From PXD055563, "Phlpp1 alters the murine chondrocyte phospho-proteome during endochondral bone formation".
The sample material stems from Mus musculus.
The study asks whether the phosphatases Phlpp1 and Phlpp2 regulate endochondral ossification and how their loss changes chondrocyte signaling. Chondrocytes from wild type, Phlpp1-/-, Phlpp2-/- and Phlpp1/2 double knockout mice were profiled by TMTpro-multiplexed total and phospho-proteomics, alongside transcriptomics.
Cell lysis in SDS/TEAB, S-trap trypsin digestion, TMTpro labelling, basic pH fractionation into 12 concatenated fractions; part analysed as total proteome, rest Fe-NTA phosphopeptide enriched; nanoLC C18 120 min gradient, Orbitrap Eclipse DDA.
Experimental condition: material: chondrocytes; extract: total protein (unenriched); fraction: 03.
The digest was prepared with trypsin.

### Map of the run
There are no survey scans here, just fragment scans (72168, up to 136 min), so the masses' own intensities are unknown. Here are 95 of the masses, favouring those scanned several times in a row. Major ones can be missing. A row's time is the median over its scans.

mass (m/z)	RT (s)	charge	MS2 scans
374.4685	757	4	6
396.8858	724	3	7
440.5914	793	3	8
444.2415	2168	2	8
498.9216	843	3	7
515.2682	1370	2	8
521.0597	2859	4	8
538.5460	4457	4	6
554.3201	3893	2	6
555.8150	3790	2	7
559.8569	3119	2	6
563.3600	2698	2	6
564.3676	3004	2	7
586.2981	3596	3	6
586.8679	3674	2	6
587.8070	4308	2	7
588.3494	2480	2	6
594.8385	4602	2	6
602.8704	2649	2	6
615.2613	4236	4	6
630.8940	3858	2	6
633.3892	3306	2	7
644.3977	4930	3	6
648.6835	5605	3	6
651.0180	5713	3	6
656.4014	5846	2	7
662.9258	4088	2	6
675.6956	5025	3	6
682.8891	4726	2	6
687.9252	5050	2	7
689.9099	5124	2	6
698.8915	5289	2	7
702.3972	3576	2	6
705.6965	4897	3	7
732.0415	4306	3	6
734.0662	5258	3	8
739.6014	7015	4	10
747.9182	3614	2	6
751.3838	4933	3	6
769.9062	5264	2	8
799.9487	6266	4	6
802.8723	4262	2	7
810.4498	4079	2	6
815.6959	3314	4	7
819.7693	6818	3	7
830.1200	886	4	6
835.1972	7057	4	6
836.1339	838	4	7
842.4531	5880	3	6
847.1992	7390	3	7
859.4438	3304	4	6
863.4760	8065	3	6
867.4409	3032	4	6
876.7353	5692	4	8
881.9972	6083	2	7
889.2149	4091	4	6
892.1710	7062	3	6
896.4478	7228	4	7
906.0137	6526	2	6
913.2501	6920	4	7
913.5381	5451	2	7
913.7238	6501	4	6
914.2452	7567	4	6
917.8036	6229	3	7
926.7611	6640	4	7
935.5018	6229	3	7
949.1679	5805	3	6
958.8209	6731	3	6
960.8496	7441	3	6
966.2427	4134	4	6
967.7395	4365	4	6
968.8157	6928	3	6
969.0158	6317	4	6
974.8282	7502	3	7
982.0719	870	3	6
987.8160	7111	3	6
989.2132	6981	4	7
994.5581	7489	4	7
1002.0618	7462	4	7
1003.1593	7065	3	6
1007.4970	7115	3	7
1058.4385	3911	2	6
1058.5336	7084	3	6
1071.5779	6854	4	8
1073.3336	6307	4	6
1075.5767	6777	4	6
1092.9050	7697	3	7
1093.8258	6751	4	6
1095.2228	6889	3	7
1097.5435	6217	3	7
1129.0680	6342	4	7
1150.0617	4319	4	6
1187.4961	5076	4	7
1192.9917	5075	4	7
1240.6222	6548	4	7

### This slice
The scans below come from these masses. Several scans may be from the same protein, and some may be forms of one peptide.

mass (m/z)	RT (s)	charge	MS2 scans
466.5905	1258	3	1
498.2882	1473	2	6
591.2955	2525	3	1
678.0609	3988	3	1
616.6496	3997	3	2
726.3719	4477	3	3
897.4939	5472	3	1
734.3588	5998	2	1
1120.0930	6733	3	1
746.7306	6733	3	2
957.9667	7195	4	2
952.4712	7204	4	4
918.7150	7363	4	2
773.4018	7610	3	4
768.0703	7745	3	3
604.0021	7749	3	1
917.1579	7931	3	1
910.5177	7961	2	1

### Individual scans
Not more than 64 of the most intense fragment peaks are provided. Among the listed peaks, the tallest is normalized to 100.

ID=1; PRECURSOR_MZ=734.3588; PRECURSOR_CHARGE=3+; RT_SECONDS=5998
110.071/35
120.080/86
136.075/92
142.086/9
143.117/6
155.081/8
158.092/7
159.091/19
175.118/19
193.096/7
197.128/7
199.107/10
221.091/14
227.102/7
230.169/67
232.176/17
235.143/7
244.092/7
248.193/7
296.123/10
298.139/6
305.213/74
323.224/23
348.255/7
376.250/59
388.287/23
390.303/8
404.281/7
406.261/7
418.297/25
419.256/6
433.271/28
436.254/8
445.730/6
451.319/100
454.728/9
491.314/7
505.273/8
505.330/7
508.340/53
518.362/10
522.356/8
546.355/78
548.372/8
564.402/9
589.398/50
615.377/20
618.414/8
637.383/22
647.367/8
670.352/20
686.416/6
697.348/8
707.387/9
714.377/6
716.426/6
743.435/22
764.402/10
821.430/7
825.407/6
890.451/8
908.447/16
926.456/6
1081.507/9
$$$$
Top hit: unassigned

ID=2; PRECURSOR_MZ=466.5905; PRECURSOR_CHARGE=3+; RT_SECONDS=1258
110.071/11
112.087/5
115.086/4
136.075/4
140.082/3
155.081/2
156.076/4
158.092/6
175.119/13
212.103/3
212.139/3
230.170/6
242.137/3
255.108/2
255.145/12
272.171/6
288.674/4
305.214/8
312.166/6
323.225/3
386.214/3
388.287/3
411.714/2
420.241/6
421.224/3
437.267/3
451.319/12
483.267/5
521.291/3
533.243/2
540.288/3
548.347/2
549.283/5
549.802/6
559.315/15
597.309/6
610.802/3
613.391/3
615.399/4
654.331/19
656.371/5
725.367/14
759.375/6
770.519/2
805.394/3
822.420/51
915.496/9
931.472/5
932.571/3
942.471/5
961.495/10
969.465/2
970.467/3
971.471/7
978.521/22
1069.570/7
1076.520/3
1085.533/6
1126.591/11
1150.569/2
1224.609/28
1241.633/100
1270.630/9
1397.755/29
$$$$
Top hit: [TMTpro]-DRPAGGGPGGPR
Confidence: 99%
Peak labels:
m/z 175.119: y1
m/z 272.171: y2
m/z 386.214: y4
m/z 483.267: y5
m/z 242.137: y5(2+)
m/z 540.288: y6
m/z 597.309: y7
m/z 654.331: y8
m/z 725.367: y9
m/z 822.420: y10
m/z 411.714: y10(2+)
m/z 978.521: y11
m/z 420.241: b1
m/z 288.674: b2(2+)
m/z 915.496: b7
m/z 1069.570: b9
m/z 1126.591: b10
m/z 158.092: y1-NH3
m/z 255.145: y2-NH3
m/z 312.166: y3-NH3
m/z 805.394: y10-NH3
m/z 961.495: y11-NH3
m/z 559.315: b2-NH3
m/z 656.371: b3-NH3
m/z 421.224: b6-NH3(2+)
m/z 548.347: a2
m/z 1397.755: p
m/z 155.081: int GP
m/z 212.103: int GGP
m/z 112.087: imm(R-NH3)
m/z 305.214: intact tag

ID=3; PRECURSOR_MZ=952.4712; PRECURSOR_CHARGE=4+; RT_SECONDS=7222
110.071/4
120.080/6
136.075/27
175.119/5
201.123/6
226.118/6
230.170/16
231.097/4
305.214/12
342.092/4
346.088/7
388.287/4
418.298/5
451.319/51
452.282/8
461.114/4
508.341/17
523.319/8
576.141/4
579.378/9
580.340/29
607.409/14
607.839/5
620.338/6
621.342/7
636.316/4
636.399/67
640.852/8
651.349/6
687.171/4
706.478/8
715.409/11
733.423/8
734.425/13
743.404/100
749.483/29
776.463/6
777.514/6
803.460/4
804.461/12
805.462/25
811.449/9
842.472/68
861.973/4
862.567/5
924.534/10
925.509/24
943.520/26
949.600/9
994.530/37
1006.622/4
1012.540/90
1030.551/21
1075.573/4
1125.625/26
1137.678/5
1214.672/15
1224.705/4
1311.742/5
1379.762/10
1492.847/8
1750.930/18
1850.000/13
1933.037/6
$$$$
Top hit: [TMTpro]-FAGYVTSIAATELEDDDDDYSSSTSLLGQK[TMTpro]
Confidence: 99%
Peak labels:
m/z 451.319: y1
m/z 579.378: y2
m/z 636.399: y3
m/z 749.483: y4
m/z 862.567: y5
m/z 949.600: y6
m/z 1137.678: y8
m/z 1224.705: y9
m/z 1311.742: y10
m/z 452.282: b1
m/z 523.319: b2
m/z 580.340: b3
m/z 743.404: b4
m/z 842.472: b5
m/z 943.520: b6
m/z 1030.551: b7
m/z 1214.672: b9
m/z 925.509: b6-H2O
m/z 1012.540: b7-H2O
m/z 1125.625: b8-H2O
m/z 715.409: a4
m/z 201.123: int VT
m/z 231.097: int TE
m/z 346.088: int DDD
m/z 461.114: int DDDD
m/z 120.080: imm(F)
m/z 136.075: imm(Y)
m/z 305.214: intact tag

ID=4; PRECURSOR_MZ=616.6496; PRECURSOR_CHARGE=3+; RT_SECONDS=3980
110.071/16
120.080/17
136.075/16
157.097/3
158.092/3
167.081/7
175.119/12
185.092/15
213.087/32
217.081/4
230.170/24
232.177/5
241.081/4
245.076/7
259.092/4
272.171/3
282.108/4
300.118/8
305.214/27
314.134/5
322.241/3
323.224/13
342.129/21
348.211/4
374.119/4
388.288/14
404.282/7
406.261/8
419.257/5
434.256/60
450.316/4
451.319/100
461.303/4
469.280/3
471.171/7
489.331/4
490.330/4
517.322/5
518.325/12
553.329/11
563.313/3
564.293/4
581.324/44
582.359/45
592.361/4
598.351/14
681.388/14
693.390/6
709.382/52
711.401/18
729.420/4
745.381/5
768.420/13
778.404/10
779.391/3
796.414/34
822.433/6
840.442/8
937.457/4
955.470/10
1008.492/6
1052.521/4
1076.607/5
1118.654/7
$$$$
Top hit: [TMTpro]-EFQSPDEEMK[TMTpro]
Confidence: 99%
Peak labels:
m/z 451.319: y1
m/z 582.359: y2
m/z 711.401: y3
m/z 840.442: y4
m/z 955.470: y5
m/z 1052.521: y6
m/z 434.256: b1
m/z 581.324: b2
m/z 709.382: b3
m/z 796.414: b4
m/z 1008.492: b6
m/z 693.390: y3-H2O
m/z 822.433: y4-H2O
m/z 937.457: y5-H2O
m/z 563.313: b2-H2O
m/z 778.404: b4-H2O
m/z 779.391: b4-NH3
m/z 406.261: a1
m/z 553.329: a2
m/z 681.388: a3
m/z 768.420: a4
m/z 157.097: int SP-CO
m/z 167.081: int SP-H2O
m/z 185.092: int SP
m/z 213.087: int PD
m/z 217.081: int DE-CO
m/z 241.081: int EE-H2O
m/z 245.076: int DE
m/z 259.092: int EE
m/z 282.108: int SPD-H2O
m/z 300.118: int SPD
m/z 342.129: int PDE
m/z 374.119: int DEE
m/z 471.171: int PDEE
m/z 120.080: imm(F)
m/z 305.214: intact tag

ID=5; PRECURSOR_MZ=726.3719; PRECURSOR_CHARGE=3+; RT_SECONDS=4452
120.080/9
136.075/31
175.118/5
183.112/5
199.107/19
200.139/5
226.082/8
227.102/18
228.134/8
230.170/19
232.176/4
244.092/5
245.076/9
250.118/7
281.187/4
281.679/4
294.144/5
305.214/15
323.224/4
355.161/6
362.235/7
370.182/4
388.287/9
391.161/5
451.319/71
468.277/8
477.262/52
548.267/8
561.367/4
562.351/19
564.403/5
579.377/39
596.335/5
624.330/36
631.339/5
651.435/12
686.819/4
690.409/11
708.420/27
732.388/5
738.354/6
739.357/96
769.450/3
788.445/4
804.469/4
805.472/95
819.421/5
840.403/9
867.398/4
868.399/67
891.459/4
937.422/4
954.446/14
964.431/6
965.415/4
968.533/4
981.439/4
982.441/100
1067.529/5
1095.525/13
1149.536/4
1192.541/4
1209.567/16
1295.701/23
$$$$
Top hit: [TMTpro]-GDFDENLNYPEQK[TMTpro]
Confidence: 99%
Peak labels:
m/z 451.319: y1
m/z 579.377: y2
m/z 708.420: y3
m/z 805.472: y4
m/z 968.533: y5
m/z 362.235: b1
m/z 477.262: b2
m/z 624.330: b3
m/z 739.357: b4
m/z 868.399: b5
m/z 982.441: b6
m/z 1095.525: b7
m/z 1209.567: b8
m/z 561.367: y2-H2O
m/z 562.351: y2-NH3
m/z 281.679: y2-NH3(2+)
m/z 690.409: y3-H2O
m/z 788.445: y4-NH3
m/z 964.431: b6-H2O
m/z 965.415: b6-NH3
m/z 1192.541: b8-NH3
m/z 596.335: a3
m/z 840.403: a5
m/z 954.446: a6
m/z 1067.529: a7
m/z 199.107: int PE-CO
m/z 200.139: int NL-CO
m/z 226.082: int EN-H2O
m/z 227.102: int PE
m/z 228.134: int NL
m/z 244.092: int EN
m/z 245.076: int DE
m/z 355.161: int PEQ
m/z 120.080: imm(F)
m/z 136.075: imm(Y)
m/z 305.214: intact tag
Probably co-isolated: [TMTpro]-YYTSASGDEM[Oxidation]VSLK[TMTpro], charge 3, m/z 725.71; its peaks: y2 564.403, b2 631.339, y3 651.435, b3 732.388, b4 819.421, b8 1149.536

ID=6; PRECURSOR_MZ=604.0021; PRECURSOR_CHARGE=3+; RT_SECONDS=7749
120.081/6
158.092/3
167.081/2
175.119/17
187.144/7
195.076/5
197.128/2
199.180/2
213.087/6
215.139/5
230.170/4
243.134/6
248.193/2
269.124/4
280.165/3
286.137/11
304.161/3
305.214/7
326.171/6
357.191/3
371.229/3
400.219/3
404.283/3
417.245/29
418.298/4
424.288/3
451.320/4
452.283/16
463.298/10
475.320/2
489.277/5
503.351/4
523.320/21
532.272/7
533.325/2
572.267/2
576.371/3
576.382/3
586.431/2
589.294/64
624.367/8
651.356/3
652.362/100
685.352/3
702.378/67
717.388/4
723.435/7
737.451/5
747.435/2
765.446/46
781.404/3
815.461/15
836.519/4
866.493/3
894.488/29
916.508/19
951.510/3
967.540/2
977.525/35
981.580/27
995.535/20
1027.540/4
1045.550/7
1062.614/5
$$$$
Top hit: [TMTpro]-FAELETILGDIER
Confidence: 99%
Peak labels:
m/z 175.119: y1
m/z 304.161: y2
m/z 417.245: y3
m/z 532.272: y4
m/z 589.294: y5
m/z 702.378: y6
m/z 815.461: y7
m/z 916.508: y8
m/z 1045.550: y9
m/z 452.283: b1
m/z 523.320: b2
m/z 652.362: b3
m/z 765.446: b4
m/z 894.488: b5
m/z 995.535: b6
m/z 158.092: y1-NH3
m/z 400.219: y3-NH3
m/z 572.267: y5-NH3
m/z 685.352: y6-NH3
m/z 1027.540: y9-H2O
m/z 747.435: b4-H2O
m/z 977.525: b6-H2O
m/z 424.288: a1
m/z 624.367: a3
m/z 737.451: a4
m/z 866.493: a5
m/z 967.540: a6
m/z 187.144: int TI-CO
m/z 197.128: int TI-H2O
m/z 215.139: int TI
m/z 243.134: int EL
m/z 120.081: imm(F)
m/z 305.214: intact tag

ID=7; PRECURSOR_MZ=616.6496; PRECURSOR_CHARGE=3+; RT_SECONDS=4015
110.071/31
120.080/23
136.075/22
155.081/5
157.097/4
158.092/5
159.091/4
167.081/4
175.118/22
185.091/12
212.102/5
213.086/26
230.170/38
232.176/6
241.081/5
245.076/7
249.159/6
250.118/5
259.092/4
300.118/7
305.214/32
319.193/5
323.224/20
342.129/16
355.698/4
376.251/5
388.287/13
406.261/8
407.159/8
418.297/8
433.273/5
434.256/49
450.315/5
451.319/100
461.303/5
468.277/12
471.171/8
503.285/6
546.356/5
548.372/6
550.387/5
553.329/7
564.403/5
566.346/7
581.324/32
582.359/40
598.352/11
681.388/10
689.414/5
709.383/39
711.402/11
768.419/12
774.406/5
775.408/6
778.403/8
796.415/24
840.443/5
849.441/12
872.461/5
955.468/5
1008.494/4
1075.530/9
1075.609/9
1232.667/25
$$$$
The same precursor as scan 4. Shared peaks include that scan's b3, b4, b6, y1, y2, y3, y4 and y5.
Top hit: [TMTpro]-EFQSPDEEMK[TMTpro]
Confidence: 99%
Peak labels:
m/z 451.319: y1
m/z 582.359: y2
m/z 711.402: y3
m/z 840.443: y4
m/z 955.468: y5
m/z 434.256: b1
m/z 581.324: b2
m/z 709.383: b3
m/z 796.415: b4
m/z 1008.494: b6
m/z 778.403: b4-H2O
m/z 406.261: a1
m/z 553.329: a2
m/z 681.388: a3
m/z 768.419: a4
m/z 157.097: int SP-CO
m/z 167.081: int SP-H2O
m/z 185.091: int SP
m/z 213.086: int PD
m/z 241.081: int EE-H2O
m/z 245.076: int DE
m/z 259.092: int EE
m/z 300.118: int SPD
m/z 342.129: int PDE
m/z 471.171: int PDEE
m/z 120.080: imm(F)
m/z 305.214: intact tag

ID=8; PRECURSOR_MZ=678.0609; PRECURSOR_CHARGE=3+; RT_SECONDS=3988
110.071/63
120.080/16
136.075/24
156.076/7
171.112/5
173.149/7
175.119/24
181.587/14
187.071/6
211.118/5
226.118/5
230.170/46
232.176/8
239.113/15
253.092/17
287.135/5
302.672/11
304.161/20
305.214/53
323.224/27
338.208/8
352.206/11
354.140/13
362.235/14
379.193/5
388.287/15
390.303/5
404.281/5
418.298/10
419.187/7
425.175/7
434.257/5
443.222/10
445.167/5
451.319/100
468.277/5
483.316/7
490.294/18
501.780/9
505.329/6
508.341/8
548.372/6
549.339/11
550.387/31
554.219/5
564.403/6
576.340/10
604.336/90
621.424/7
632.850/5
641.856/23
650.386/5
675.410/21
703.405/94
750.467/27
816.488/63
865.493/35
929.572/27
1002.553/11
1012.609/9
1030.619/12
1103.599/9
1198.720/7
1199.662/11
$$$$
Top hit: [TMTpro]-GQNVLLTHDAEVK[TMTpro]
Confidence: 99%
Peak labels:
m/z 451.319: y1
m/z 550.387: y2
m/z 750.467: y4
m/z 865.493: y5
m/z 1002.553: y6
m/z 501.780: y6(2+)
m/z 1103.599: y7
m/z 362.235: b1
m/z 490.294: b2
m/z 604.336: b3
m/z 703.405: b4
m/z 816.488: b5
m/z 929.572: b6
m/z 1030.619: b7
m/z 641.856: b9(2+)
m/z 1199.662: y8-NH3
m/z 1012.609: b7-H2O
m/z 632.850: b9-H2O(2+)
m/z 576.340: a3
m/z 675.410: a4
m/z 187.071: int DA
m/z 211.118: int TH-CO
m/z 239.113: int TH
m/z 253.092: int HD
m/z 354.140: int THD
m/z 425.175: int THDA
m/z 110.071: imm(H)
m/z 305.214: intact tag

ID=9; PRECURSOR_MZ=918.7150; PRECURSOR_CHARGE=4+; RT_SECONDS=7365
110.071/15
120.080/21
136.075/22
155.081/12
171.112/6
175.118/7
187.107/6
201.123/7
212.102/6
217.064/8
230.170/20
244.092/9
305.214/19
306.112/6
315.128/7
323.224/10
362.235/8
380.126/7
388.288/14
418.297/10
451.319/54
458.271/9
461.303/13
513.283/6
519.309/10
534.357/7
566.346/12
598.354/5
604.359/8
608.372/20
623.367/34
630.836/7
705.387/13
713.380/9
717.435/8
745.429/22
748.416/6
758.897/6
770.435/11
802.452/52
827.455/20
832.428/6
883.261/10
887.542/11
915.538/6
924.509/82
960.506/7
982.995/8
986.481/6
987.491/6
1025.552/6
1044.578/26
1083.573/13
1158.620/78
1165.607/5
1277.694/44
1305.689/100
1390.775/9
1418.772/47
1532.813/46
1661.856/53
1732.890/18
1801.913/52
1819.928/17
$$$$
Top hit: [TMTpro]-GVFHGIENFINEASYM[Oxidation]SILGM[Oxidation]TPGFGDK[TMTpro]
Confidence: 99%
Peak labels:
m/z 451.319: y1
m/z 566.346: y2
m/z 623.367: y3
m/z 770.435: y4
m/z 827.455: y5
m/z 924.509: y6
m/z 1025.552: y7
m/z 513.283: y7(2+)
m/z 362.235: b1
m/z 461.303: b2
m/z 608.372: b3
m/z 745.429: b4
m/z 802.452: b5
m/z 915.538: b6
m/z 458.271: b6(2+)
m/z 1044.578: b7
m/z 1158.620: b8
m/z 1305.689: b9
m/z 1418.772: b10
m/z 1532.813: b11
m/z 1661.856: b12
m/z 1732.890: b13
m/z 1819.928: b14
m/z 1801.913: b14-H2O
m/z 982.995: b15-H2O(2+)
m/z 717.435: a4
m/z 887.542: a6
m/z 1277.694: a9
m/z 1390.775: a10
m/z 155.081: int PG
m/z 171.112: int GI
m/z 201.123: int SI
m/z 244.092: int EN
m/z 306.112: int GM[Oxidation]T
m/z 315.128: int NEA
m/z 110.071: imm(H)
m/z 120.080: imm(F)
m/z 136.075: imm(Y)
m/z 305.214: intact tag

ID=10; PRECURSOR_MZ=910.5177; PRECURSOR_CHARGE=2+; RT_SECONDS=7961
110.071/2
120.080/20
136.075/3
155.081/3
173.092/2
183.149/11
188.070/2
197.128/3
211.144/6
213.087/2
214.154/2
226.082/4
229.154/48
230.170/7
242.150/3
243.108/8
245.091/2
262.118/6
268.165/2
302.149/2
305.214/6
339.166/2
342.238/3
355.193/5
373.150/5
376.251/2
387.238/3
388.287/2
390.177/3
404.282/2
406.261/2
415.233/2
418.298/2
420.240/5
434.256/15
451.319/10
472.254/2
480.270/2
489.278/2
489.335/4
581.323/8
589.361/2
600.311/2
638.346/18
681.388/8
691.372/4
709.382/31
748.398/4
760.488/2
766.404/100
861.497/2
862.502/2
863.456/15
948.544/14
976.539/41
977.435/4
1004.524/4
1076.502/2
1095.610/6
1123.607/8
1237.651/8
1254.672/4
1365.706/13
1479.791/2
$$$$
Top hit: [TMTpro]-EFGAGPLFNQILPL
Confidence: 99%
Peak labels:
m/z 229.154: y2
m/z 342.238: y3
m/z 434.256: b1
m/z 581.323: b2
m/z 638.346: b3
m/z 709.382: b4
m/z 766.404: b5
m/z 863.456: b6
m/z 976.539: b7
m/z 1123.607: b8
m/z 1237.651: b9
m/z 1365.706: b10
m/z 211.144: y2-H2O
m/z 691.372: b4-H2O
m/z 748.398: b5-H2O
m/z 406.261: a1
m/z 681.388: a4
m/z 948.544: a7
m/z 1095.610: a8
m/z 155.081: int GP
m/z 214.154: int QI-CO
m/z 242.150: int QI
m/z 243.108: int NQ
m/z 262.118: int FN
m/z 268.165: int GPL
m/z 390.177: int FNQ
m/z 415.233: int GPLF
m/z 472.254: int PLFN
m/z 600.311: int PLFNQ
m/z 120.080: imm(F)
m/z 305.214: intact tag

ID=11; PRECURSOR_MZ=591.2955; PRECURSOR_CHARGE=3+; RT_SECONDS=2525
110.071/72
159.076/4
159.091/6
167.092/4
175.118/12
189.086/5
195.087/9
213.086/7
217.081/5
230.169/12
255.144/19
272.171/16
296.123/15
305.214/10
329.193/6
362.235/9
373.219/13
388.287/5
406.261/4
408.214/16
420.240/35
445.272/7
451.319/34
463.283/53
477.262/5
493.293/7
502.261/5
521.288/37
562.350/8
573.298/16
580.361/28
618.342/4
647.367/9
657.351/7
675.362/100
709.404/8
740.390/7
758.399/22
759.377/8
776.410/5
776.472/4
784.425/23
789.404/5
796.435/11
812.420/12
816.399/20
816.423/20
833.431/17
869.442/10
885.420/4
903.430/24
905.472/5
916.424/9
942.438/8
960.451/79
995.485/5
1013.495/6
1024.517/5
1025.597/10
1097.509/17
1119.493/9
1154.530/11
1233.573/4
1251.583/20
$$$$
Top hit: [TMTpro]-DTPGHGSGWAETPR
Confidence: 99%
Peak labels:
m/z 175.118: y1
m/z 272.171: y2
m/z 373.219: y3
m/z 502.261: y4
m/z 573.298: y5
m/z 759.377: y6
m/z 816.399: y7
m/z 903.430: y8
m/z 960.451: y9
m/z 1097.509: y10
m/z 1154.530: y11
m/z 1251.583: y12
m/z 420.240: b1
m/z 521.288: b2
m/z 618.342: b3
m/z 675.362: b4
m/z 812.420: b5
m/z 869.442: b6
m/z 1013.495: b8
m/z 255.144: y2-NH3
m/z 885.420: y8-H2O
m/z 942.438: y9-H2O
m/z 1233.573: y12-H2O
m/z 657.351: b4-H2O
m/z 995.485: b8-H2O
m/z 493.293: a2
m/z 647.367: a4
m/z 784.425: a5
m/z 167.092: int GH-CO
m/z 195.087: int GH
m/z 110.071: imm(H)
m/z 159.091: imm(W)
m/z 305.214: intact tag

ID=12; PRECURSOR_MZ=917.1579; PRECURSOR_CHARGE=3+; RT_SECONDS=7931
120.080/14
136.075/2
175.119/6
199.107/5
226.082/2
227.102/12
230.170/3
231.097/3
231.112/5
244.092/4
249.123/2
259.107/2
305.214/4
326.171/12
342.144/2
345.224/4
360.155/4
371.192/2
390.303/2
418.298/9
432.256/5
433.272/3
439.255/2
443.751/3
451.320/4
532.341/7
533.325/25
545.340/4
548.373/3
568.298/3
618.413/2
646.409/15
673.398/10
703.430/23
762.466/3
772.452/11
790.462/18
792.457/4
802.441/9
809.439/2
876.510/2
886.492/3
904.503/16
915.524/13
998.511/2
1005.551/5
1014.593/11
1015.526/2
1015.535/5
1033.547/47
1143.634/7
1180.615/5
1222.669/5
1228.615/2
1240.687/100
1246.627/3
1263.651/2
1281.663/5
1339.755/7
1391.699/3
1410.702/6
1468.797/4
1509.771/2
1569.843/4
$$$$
Top hit: [TMTpro]-LDLGSNEFTEVPEVLEQLSGLR
Confidence: 99%
Peak labels:
m/z 175.119: y1
m/z 345.224: y3
m/z 432.256: y4
m/z 545.340: y5
m/z 673.398: y6
m/z 802.441: y7
m/z 915.524: y8
m/z 1014.593: y9
m/z 1143.634: y10
m/z 1240.687: y11
m/z 1339.755: y12
m/z 1468.797: y13
m/z 1569.843: y14
m/z 418.298: b1
m/z 533.325: b2
m/z 646.409: b3
m/z 703.430: b4
m/z 790.462: b5
m/z 904.503: b6
m/z 1033.547: b7
m/z 1180.615: b8
m/z 1281.663: b9
m/z 1410.702: b10
m/z 1509.771: b11
m/z 1222.669: y11-H2O
m/z 772.452: b5-H2O
m/z 886.492: b6-H2O
m/z 1015.535: b7-H2O
m/z 1263.651: b9-H2O
m/z 390.303: a1
m/z 618.413: a3
m/z 762.466: a5
m/z 876.510: a6
m/z 1005.551: a7
m/z 199.107: int PE-CO
m/z 226.082: int NE-H2O
m/z 227.102: int PE
m/z 231.097: int TE
m/z 231.112: int FT-H2O
m/z 244.092: int NE
m/z 249.123: int FT
m/z 326.171: int EVP
m/z 371.192: int LEQ
m/z 439.255: int PEVL
m/z 568.298: int PEVLE
m/z 120.080: imm(F)
m/z 305.214: intact tag

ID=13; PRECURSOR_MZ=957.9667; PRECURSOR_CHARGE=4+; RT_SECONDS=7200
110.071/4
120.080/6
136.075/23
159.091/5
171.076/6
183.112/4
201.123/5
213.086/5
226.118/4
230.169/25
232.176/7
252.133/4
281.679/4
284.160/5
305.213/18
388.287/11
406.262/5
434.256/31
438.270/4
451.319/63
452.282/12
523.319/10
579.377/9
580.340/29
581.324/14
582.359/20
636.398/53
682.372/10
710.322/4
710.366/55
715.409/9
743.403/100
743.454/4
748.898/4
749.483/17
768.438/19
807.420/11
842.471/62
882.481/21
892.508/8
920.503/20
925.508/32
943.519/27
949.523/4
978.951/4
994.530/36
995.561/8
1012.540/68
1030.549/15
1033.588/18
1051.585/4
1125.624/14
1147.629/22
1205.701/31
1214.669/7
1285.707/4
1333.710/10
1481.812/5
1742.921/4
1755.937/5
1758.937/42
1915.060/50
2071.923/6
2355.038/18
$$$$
Compared with scan 3, the neutral mass is about 21.98 Da heavier. Shared peaks include that scan's b5, b6, b7, b9, y1, y2, y3 and y4.
Top hit: [TMTpro]-FAGYVTSIAATELEDDDDDYSSSTSLLGQK[TMTpro], carrying a sodium ion in place of a proton (+21.982 Da) at an undetermined site
Confidence: 90%
Peak labels:
m/z 451.319: y1
m/z 579.377: y2
m/z 636.398: y3
m/z 749.483: y4
m/z 978.951: y15(2+)
m/z 2071.923: y16
m/z 452.282: b1
m/z 523.319: b2
m/z 580.340: b3
m/z 743.403: b4
m/z 842.471: b5
m/z 943.519: b6
m/z 1030.549: b7
m/z 1214.669: b9
m/z 1285.707: b10
m/z 2355.038: b19
m/z 281.679: y2-NH3(2+)
m/z 925.508: b6-H2O
m/z 1012.540: b7-H2O
m/z 1125.624: b8-H2O
m/z 715.409: a4
m/z 183.112: int VT-H2O
m/z 201.123: int VT
m/z 120.080: imm(F)
m/z 136.075: imm(Y)
m/z 305.213: intact tag

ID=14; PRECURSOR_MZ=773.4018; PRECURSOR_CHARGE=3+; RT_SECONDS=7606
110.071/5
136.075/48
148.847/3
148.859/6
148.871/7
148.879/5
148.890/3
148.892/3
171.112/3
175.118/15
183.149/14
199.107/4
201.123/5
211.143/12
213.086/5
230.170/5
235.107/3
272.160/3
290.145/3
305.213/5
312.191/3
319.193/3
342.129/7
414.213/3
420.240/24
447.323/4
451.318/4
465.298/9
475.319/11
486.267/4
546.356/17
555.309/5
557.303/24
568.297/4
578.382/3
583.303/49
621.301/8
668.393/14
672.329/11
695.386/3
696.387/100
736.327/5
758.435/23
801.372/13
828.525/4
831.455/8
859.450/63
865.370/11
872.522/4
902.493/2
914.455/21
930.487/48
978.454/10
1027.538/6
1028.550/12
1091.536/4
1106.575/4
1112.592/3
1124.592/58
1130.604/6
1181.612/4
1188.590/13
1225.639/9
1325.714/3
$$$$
Top hit: [TMTpro]-DYIYAVTPLLEDALM[Oxidation]DR
Confidence: 99%
Peak labels:
m/z 175.118: y1
m/z 290.145: y2
m/z 621.301: y5
m/z 736.327: y6
m/z 865.370: y7
m/z 978.454: y8
m/z 1091.536: y9
m/z 1188.590: y10
m/z 420.240: b1
m/z 583.303: b2
m/z 696.387: b3
m/z 859.450: b4
m/z 930.487: b5
m/z 1130.604: b7
m/z 486.267: y4-CH4SO
m/z 557.303: y5-CH4SO
m/z 672.329: y6-CH4SO
m/z 801.372: y7-CH4SO
m/z 914.455: y8-CH4SO
m/z 1027.538: y9-CH4SO
m/z 1124.592: y10-CH4SO
m/z 1225.639: y11-CH4SO
m/z 1112.592: b7-H2O
m/z 555.309: a2
m/z 668.393: a3
m/z 831.455: a4
m/z 902.493: a5
m/z 171.112: int AV
m/z 183.149: int PL-CO
m/z 199.107: int TP
m/z 201.123: int VT
m/z 211.143: int PL
m/z 235.107: int YA
m/z 272.160: int AVT
m/z 312.191: int TPL
m/z 568.297: int PLLED
m/z 136.075: imm(Y)
m/z 305.213: intact tag

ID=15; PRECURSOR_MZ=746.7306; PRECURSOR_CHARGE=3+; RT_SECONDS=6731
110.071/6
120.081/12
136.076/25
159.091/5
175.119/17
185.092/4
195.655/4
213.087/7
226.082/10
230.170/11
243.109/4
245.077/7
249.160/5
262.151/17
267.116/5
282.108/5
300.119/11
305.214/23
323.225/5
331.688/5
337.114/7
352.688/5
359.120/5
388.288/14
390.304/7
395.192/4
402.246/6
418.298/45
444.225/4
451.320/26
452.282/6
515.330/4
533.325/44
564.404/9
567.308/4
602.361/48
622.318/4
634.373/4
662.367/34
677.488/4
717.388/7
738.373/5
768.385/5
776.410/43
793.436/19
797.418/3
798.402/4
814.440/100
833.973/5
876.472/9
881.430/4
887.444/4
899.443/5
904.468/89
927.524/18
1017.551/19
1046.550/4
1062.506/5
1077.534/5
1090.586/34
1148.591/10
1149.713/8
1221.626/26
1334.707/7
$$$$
Top hit: [TMTpro]-IDENQLMYLPDSIGGLR
Confidence: 99%
Peak labels:
m/z 175.119: y1
m/z 402.246: y4
m/z 515.330: y5
m/z 602.361: y6
m/z 717.388: y7
m/z 814.440: y8
m/z 927.524: y9
m/z 1090.586: y10
m/z 1221.626: y11
m/z 1334.707: y12
m/z 418.298: b1
m/z 533.325: b2
m/z 662.367: b3
m/z 776.410: b4
m/z 904.468: b5
m/z 1017.551: b6
m/z 1148.591: b7
m/z 797.418: y8-NH3
m/z 887.444: b5-NH3
m/z 390.304: a1
m/z 634.373: a3
m/z 876.472: a5
m/z 185.092: int PD-CO
m/z 213.087: int PD
m/z 243.109: int NQ
m/z 245.077: int DE
m/z 282.108: int PDS-H2O
m/z 300.119: int PDS
m/z 359.120: int DEN
m/z 136.076: imm(Y)
m/z 305.214: intact tag

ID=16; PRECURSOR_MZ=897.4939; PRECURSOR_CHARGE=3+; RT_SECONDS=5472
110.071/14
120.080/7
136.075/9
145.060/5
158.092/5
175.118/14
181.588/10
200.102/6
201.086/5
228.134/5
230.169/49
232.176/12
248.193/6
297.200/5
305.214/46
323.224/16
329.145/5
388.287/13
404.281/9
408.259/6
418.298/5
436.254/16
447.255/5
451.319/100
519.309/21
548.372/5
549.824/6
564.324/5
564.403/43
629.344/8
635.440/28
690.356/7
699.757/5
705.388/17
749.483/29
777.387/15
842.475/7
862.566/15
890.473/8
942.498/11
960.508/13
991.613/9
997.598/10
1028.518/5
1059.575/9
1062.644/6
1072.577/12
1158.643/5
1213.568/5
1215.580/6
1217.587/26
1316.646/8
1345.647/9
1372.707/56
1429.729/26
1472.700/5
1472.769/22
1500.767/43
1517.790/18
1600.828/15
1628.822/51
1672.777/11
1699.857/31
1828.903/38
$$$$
Top hit: [TMTpro]-MK[TMTpro]EEMDGAQAELNALK[TMTpro]
Confidence: 99%
Peak labels:
m/z 451.319: y1
m/z 564.403: y2
m/z 635.440: y3
m/z 749.483: y4
m/z 862.566: y5
m/z 991.613: y6
m/z 1062.644: y7
m/z 436.254: b1
m/z 997.598: b3
m/z 629.344: b5(2+)
m/z 1372.707: b6
m/z 1429.729: b7
m/z 1500.767: b8
m/z 1628.822: b9
m/z 1699.857: b10
m/z 1828.903: b11
m/z 1028.518: b13(2+)
m/z 408.259: a1
m/z 1472.769: a8
m/z 1600.828: a9
m/z 200.102: int AQ
m/z 201.086: int AE
m/z 228.134: int LN
m/z 329.145: int QAE
m/z 305.214: intact tag

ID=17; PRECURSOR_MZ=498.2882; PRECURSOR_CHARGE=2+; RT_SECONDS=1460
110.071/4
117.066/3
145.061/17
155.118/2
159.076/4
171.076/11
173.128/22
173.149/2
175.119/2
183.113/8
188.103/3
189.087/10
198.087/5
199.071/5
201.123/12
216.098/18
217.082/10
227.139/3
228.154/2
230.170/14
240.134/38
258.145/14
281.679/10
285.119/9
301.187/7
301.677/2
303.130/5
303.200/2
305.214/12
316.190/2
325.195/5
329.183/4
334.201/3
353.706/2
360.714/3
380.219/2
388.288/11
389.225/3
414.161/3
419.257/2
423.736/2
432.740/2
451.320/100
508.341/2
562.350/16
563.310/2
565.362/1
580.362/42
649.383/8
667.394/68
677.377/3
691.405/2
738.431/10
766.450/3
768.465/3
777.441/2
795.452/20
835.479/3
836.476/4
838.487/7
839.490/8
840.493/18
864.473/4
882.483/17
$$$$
Top hit: ISGASEK[TMTpro]
Confidence: 99%
Peak labels:
m/z 451.320: y1
m/z 580.362: y2
m/z 667.394: y3
m/z 738.431: y4
m/z 795.452: y5
m/z 882.483: y6
m/z 201.123: b2
m/z 258.145: b3
m/z 329.183: b4
m/z 562.350: y2-H2O
m/z 649.383: y3-H2O
m/z 360.714: y4-H2O(2+)
m/z 777.441: y5-H2O
m/z 389.225: y5-H2O(2+)
m/z 864.473: y6-H2O
m/z 432.740: y6-H2O(2+)
m/z 183.113: b2-H2O
m/z 240.134: b3-H2O
m/z 173.128: a2
m/z 301.187: a4
m/z 117.066: int SG-CO
m/z 145.061: int SG
m/z 159.076: int AS
m/z 189.087: int SE-CO
m/z 198.087: int SGA-H2O
m/z 199.071: int SE-H2O
m/z 216.098: int SGA
m/z 217.082: int SE
m/z 303.130: int SGAS
m/z 305.214: intact tag

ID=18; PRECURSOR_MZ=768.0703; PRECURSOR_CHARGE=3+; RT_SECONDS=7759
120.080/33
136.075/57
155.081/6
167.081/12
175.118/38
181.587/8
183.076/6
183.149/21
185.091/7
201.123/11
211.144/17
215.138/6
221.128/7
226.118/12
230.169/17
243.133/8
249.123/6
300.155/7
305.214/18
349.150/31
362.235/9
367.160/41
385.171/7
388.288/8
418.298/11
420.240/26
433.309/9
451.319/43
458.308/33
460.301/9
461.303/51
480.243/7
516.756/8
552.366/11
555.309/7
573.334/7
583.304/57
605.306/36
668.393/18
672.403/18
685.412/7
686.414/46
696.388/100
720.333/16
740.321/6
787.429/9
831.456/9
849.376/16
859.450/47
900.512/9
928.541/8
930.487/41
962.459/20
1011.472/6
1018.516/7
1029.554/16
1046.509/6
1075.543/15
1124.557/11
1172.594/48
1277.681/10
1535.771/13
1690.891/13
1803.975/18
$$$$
Relative to scan 14, this peptide measures about 15.99 Da lighter. Shared peaks include that scan's b1, b2, b3, b4, b5 and y1. Shifted by that mass: that scan's y5 to 605.306, y6 to 720.333, y7 to 849.376, y8 to 962.459, y9 to 1075.543.
Top hit: [TMTpro]-DYIYAVTPLLEDALMDR
Confidence: 99%
Peak labels:
m/z 175.118: y1
m/z 605.306: y5
m/z 720.333: y6
m/z 849.376: y7
m/z 962.459: y8
m/z 1075.543: y9
m/z 1172.594: y10
m/z 420.240: b1
m/z 583.304: b2
m/z 696.388: b3
m/z 859.450: b4
m/z 930.487: b5
m/z 1029.554: b6
m/z 555.309: a2
m/z 668.393: a3
m/z 831.456: a4
m/z 183.149: int PL-CO
m/z 201.123: int VT
m/z 211.144: int PL
m/z 215.138: int LE-CO
m/z 243.133: int LE
m/z 300.155: int DAL
m/z 136.075: imm(Y)
m/z 305.214: intact tag

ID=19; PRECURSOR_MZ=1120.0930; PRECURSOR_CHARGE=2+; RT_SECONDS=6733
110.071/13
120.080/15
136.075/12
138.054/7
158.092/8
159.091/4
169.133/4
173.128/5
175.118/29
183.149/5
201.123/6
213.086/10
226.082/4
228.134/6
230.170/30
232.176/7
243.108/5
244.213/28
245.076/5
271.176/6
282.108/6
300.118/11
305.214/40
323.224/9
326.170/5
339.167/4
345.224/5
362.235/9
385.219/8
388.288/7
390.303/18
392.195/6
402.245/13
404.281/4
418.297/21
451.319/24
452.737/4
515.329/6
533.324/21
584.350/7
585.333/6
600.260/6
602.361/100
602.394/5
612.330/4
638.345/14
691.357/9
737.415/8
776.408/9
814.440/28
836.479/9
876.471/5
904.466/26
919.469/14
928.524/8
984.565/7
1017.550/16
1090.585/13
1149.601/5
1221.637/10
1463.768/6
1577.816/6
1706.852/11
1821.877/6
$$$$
Top hit: [TMTpro]-IDENQLMYLPDSIGGLR via the M+1 peak
Confidence: 99%
Peak labels:
m/z 175.118: y1
m/z 345.224: y3
m/z 402.245: y4
m/z 515.329: y5
m/z 602.361: y6
m/z 814.440: y8
m/z 1090.585: y10
m/z 1221.637: y11
m/z 418.297: b1
m/z 533.324: b2
m/z 776.408: b4
m/z 904.466: b5
m/z 1017.550: b6
m/z 158.092: y1-NH3
m/z 271.176: y2-NH3
m/z 385.219: y4-NH3
m/z 584.350: y6-H2O
m/z 585.333: y6-NH3
m/z 390.303: a1
m/z 876.471: a5
m/z 173.128: int SI-CO
m/z 201.123: int SI
m/z 213.086: int PD
m/z 228.134: int IGG
m/z 243.108: int NQ
m/z 245.076: int DE
m/z 282.108: int PDS-H2O
m/z 300.118: int PDS
m/z 326.170: int LPD
m/z 136.075: imm(Y)
m/z 305.214: intact tag

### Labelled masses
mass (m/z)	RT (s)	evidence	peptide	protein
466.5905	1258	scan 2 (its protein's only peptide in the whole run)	[TMTpro]-DRPAGGGPGGPR	Znrf2 (rests on one peptide)
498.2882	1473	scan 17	ISGASEK[TMTpro]	Glud1
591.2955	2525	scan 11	[TMTpro]-DTPGHGSGWAETPR	Sf3b1
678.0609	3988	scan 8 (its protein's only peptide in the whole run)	[TMTpro]-GQNVLLTHDAEVK[TMTpro]	Nrk (rests on one peptide)
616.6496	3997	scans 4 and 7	[TMTpro]-EFQSPDEEMK[TMTpro]	Sf3b1
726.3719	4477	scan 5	[TMTpro]-GDFDENLNYPEQK[TMTpro]	Vps29
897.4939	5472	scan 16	[TMTpro]-MK[TMTpro]EEMDGAQAELNALK[TMTpro]	Tsg101
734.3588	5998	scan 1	not assigned	-
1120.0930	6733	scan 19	[TMTpro]-IDENQLMYLPDSIGGLR via the M+1 peak	Erbin
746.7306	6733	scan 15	[TMTpro]-IDENQLMYLPDSIGGLR	Erbin
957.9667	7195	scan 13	[TMTpro]-FAGYVTSIAATELEDDDDDYSSSTSLLGQK[TMTpro] with a sodium ion in place of a proton (+21.982 Da); the site is not settled	Sf3b1
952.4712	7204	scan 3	[TMTpro]-FAGYVTSIAATELEDDDDDYSSSTSLLGQK[TMTpro]	Sf3b1
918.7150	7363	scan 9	[TMTpro]-GVFHGIENFINEASYM[Oxidation]SILGM[Oxidation]TPGFGDK[TMTpro]	Glud1
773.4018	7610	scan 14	[TMTpro]-DYIYAVTPLLEDALM[Oxidation]DR	Sf3b1
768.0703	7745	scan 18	[TMTpro]-DYIYAVTPLLEDALMDR	Sf3b1
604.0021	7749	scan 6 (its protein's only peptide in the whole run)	[TMTpro]-FAELETILGDIER	Crnkl1 (rests on one peptide)
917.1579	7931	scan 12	[TMTpro]-LDLGSNEFTEVPEVLEQLSGLR	Erbin
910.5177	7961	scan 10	[TMTpro]-EFGAGPLFNQILPL	Sf3b1

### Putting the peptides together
- Scans 3, 4, 7, 10, 11, 13, 14 and 18: 5 peptides of Splicing factor 3B subunit 1 (Sf3b1, Q99NB9). These scans cover residues 51-80, 302-315, 525-538, 776-785 and 1164-1180 of its 1304 residues.
- Scans 9 and 17: 2 peptides of Glutamate dehydrogenase 1, mitochondrial (Glud1, P26443). These scans cover residues 275-302 and 497-503 of its 558 residues.
- Scans 12, 15 and 19: 2 peptides of Erbin (Erbin, Q80TH2). These scans cover residues 189-210 and 283-299 of its 1402 residues.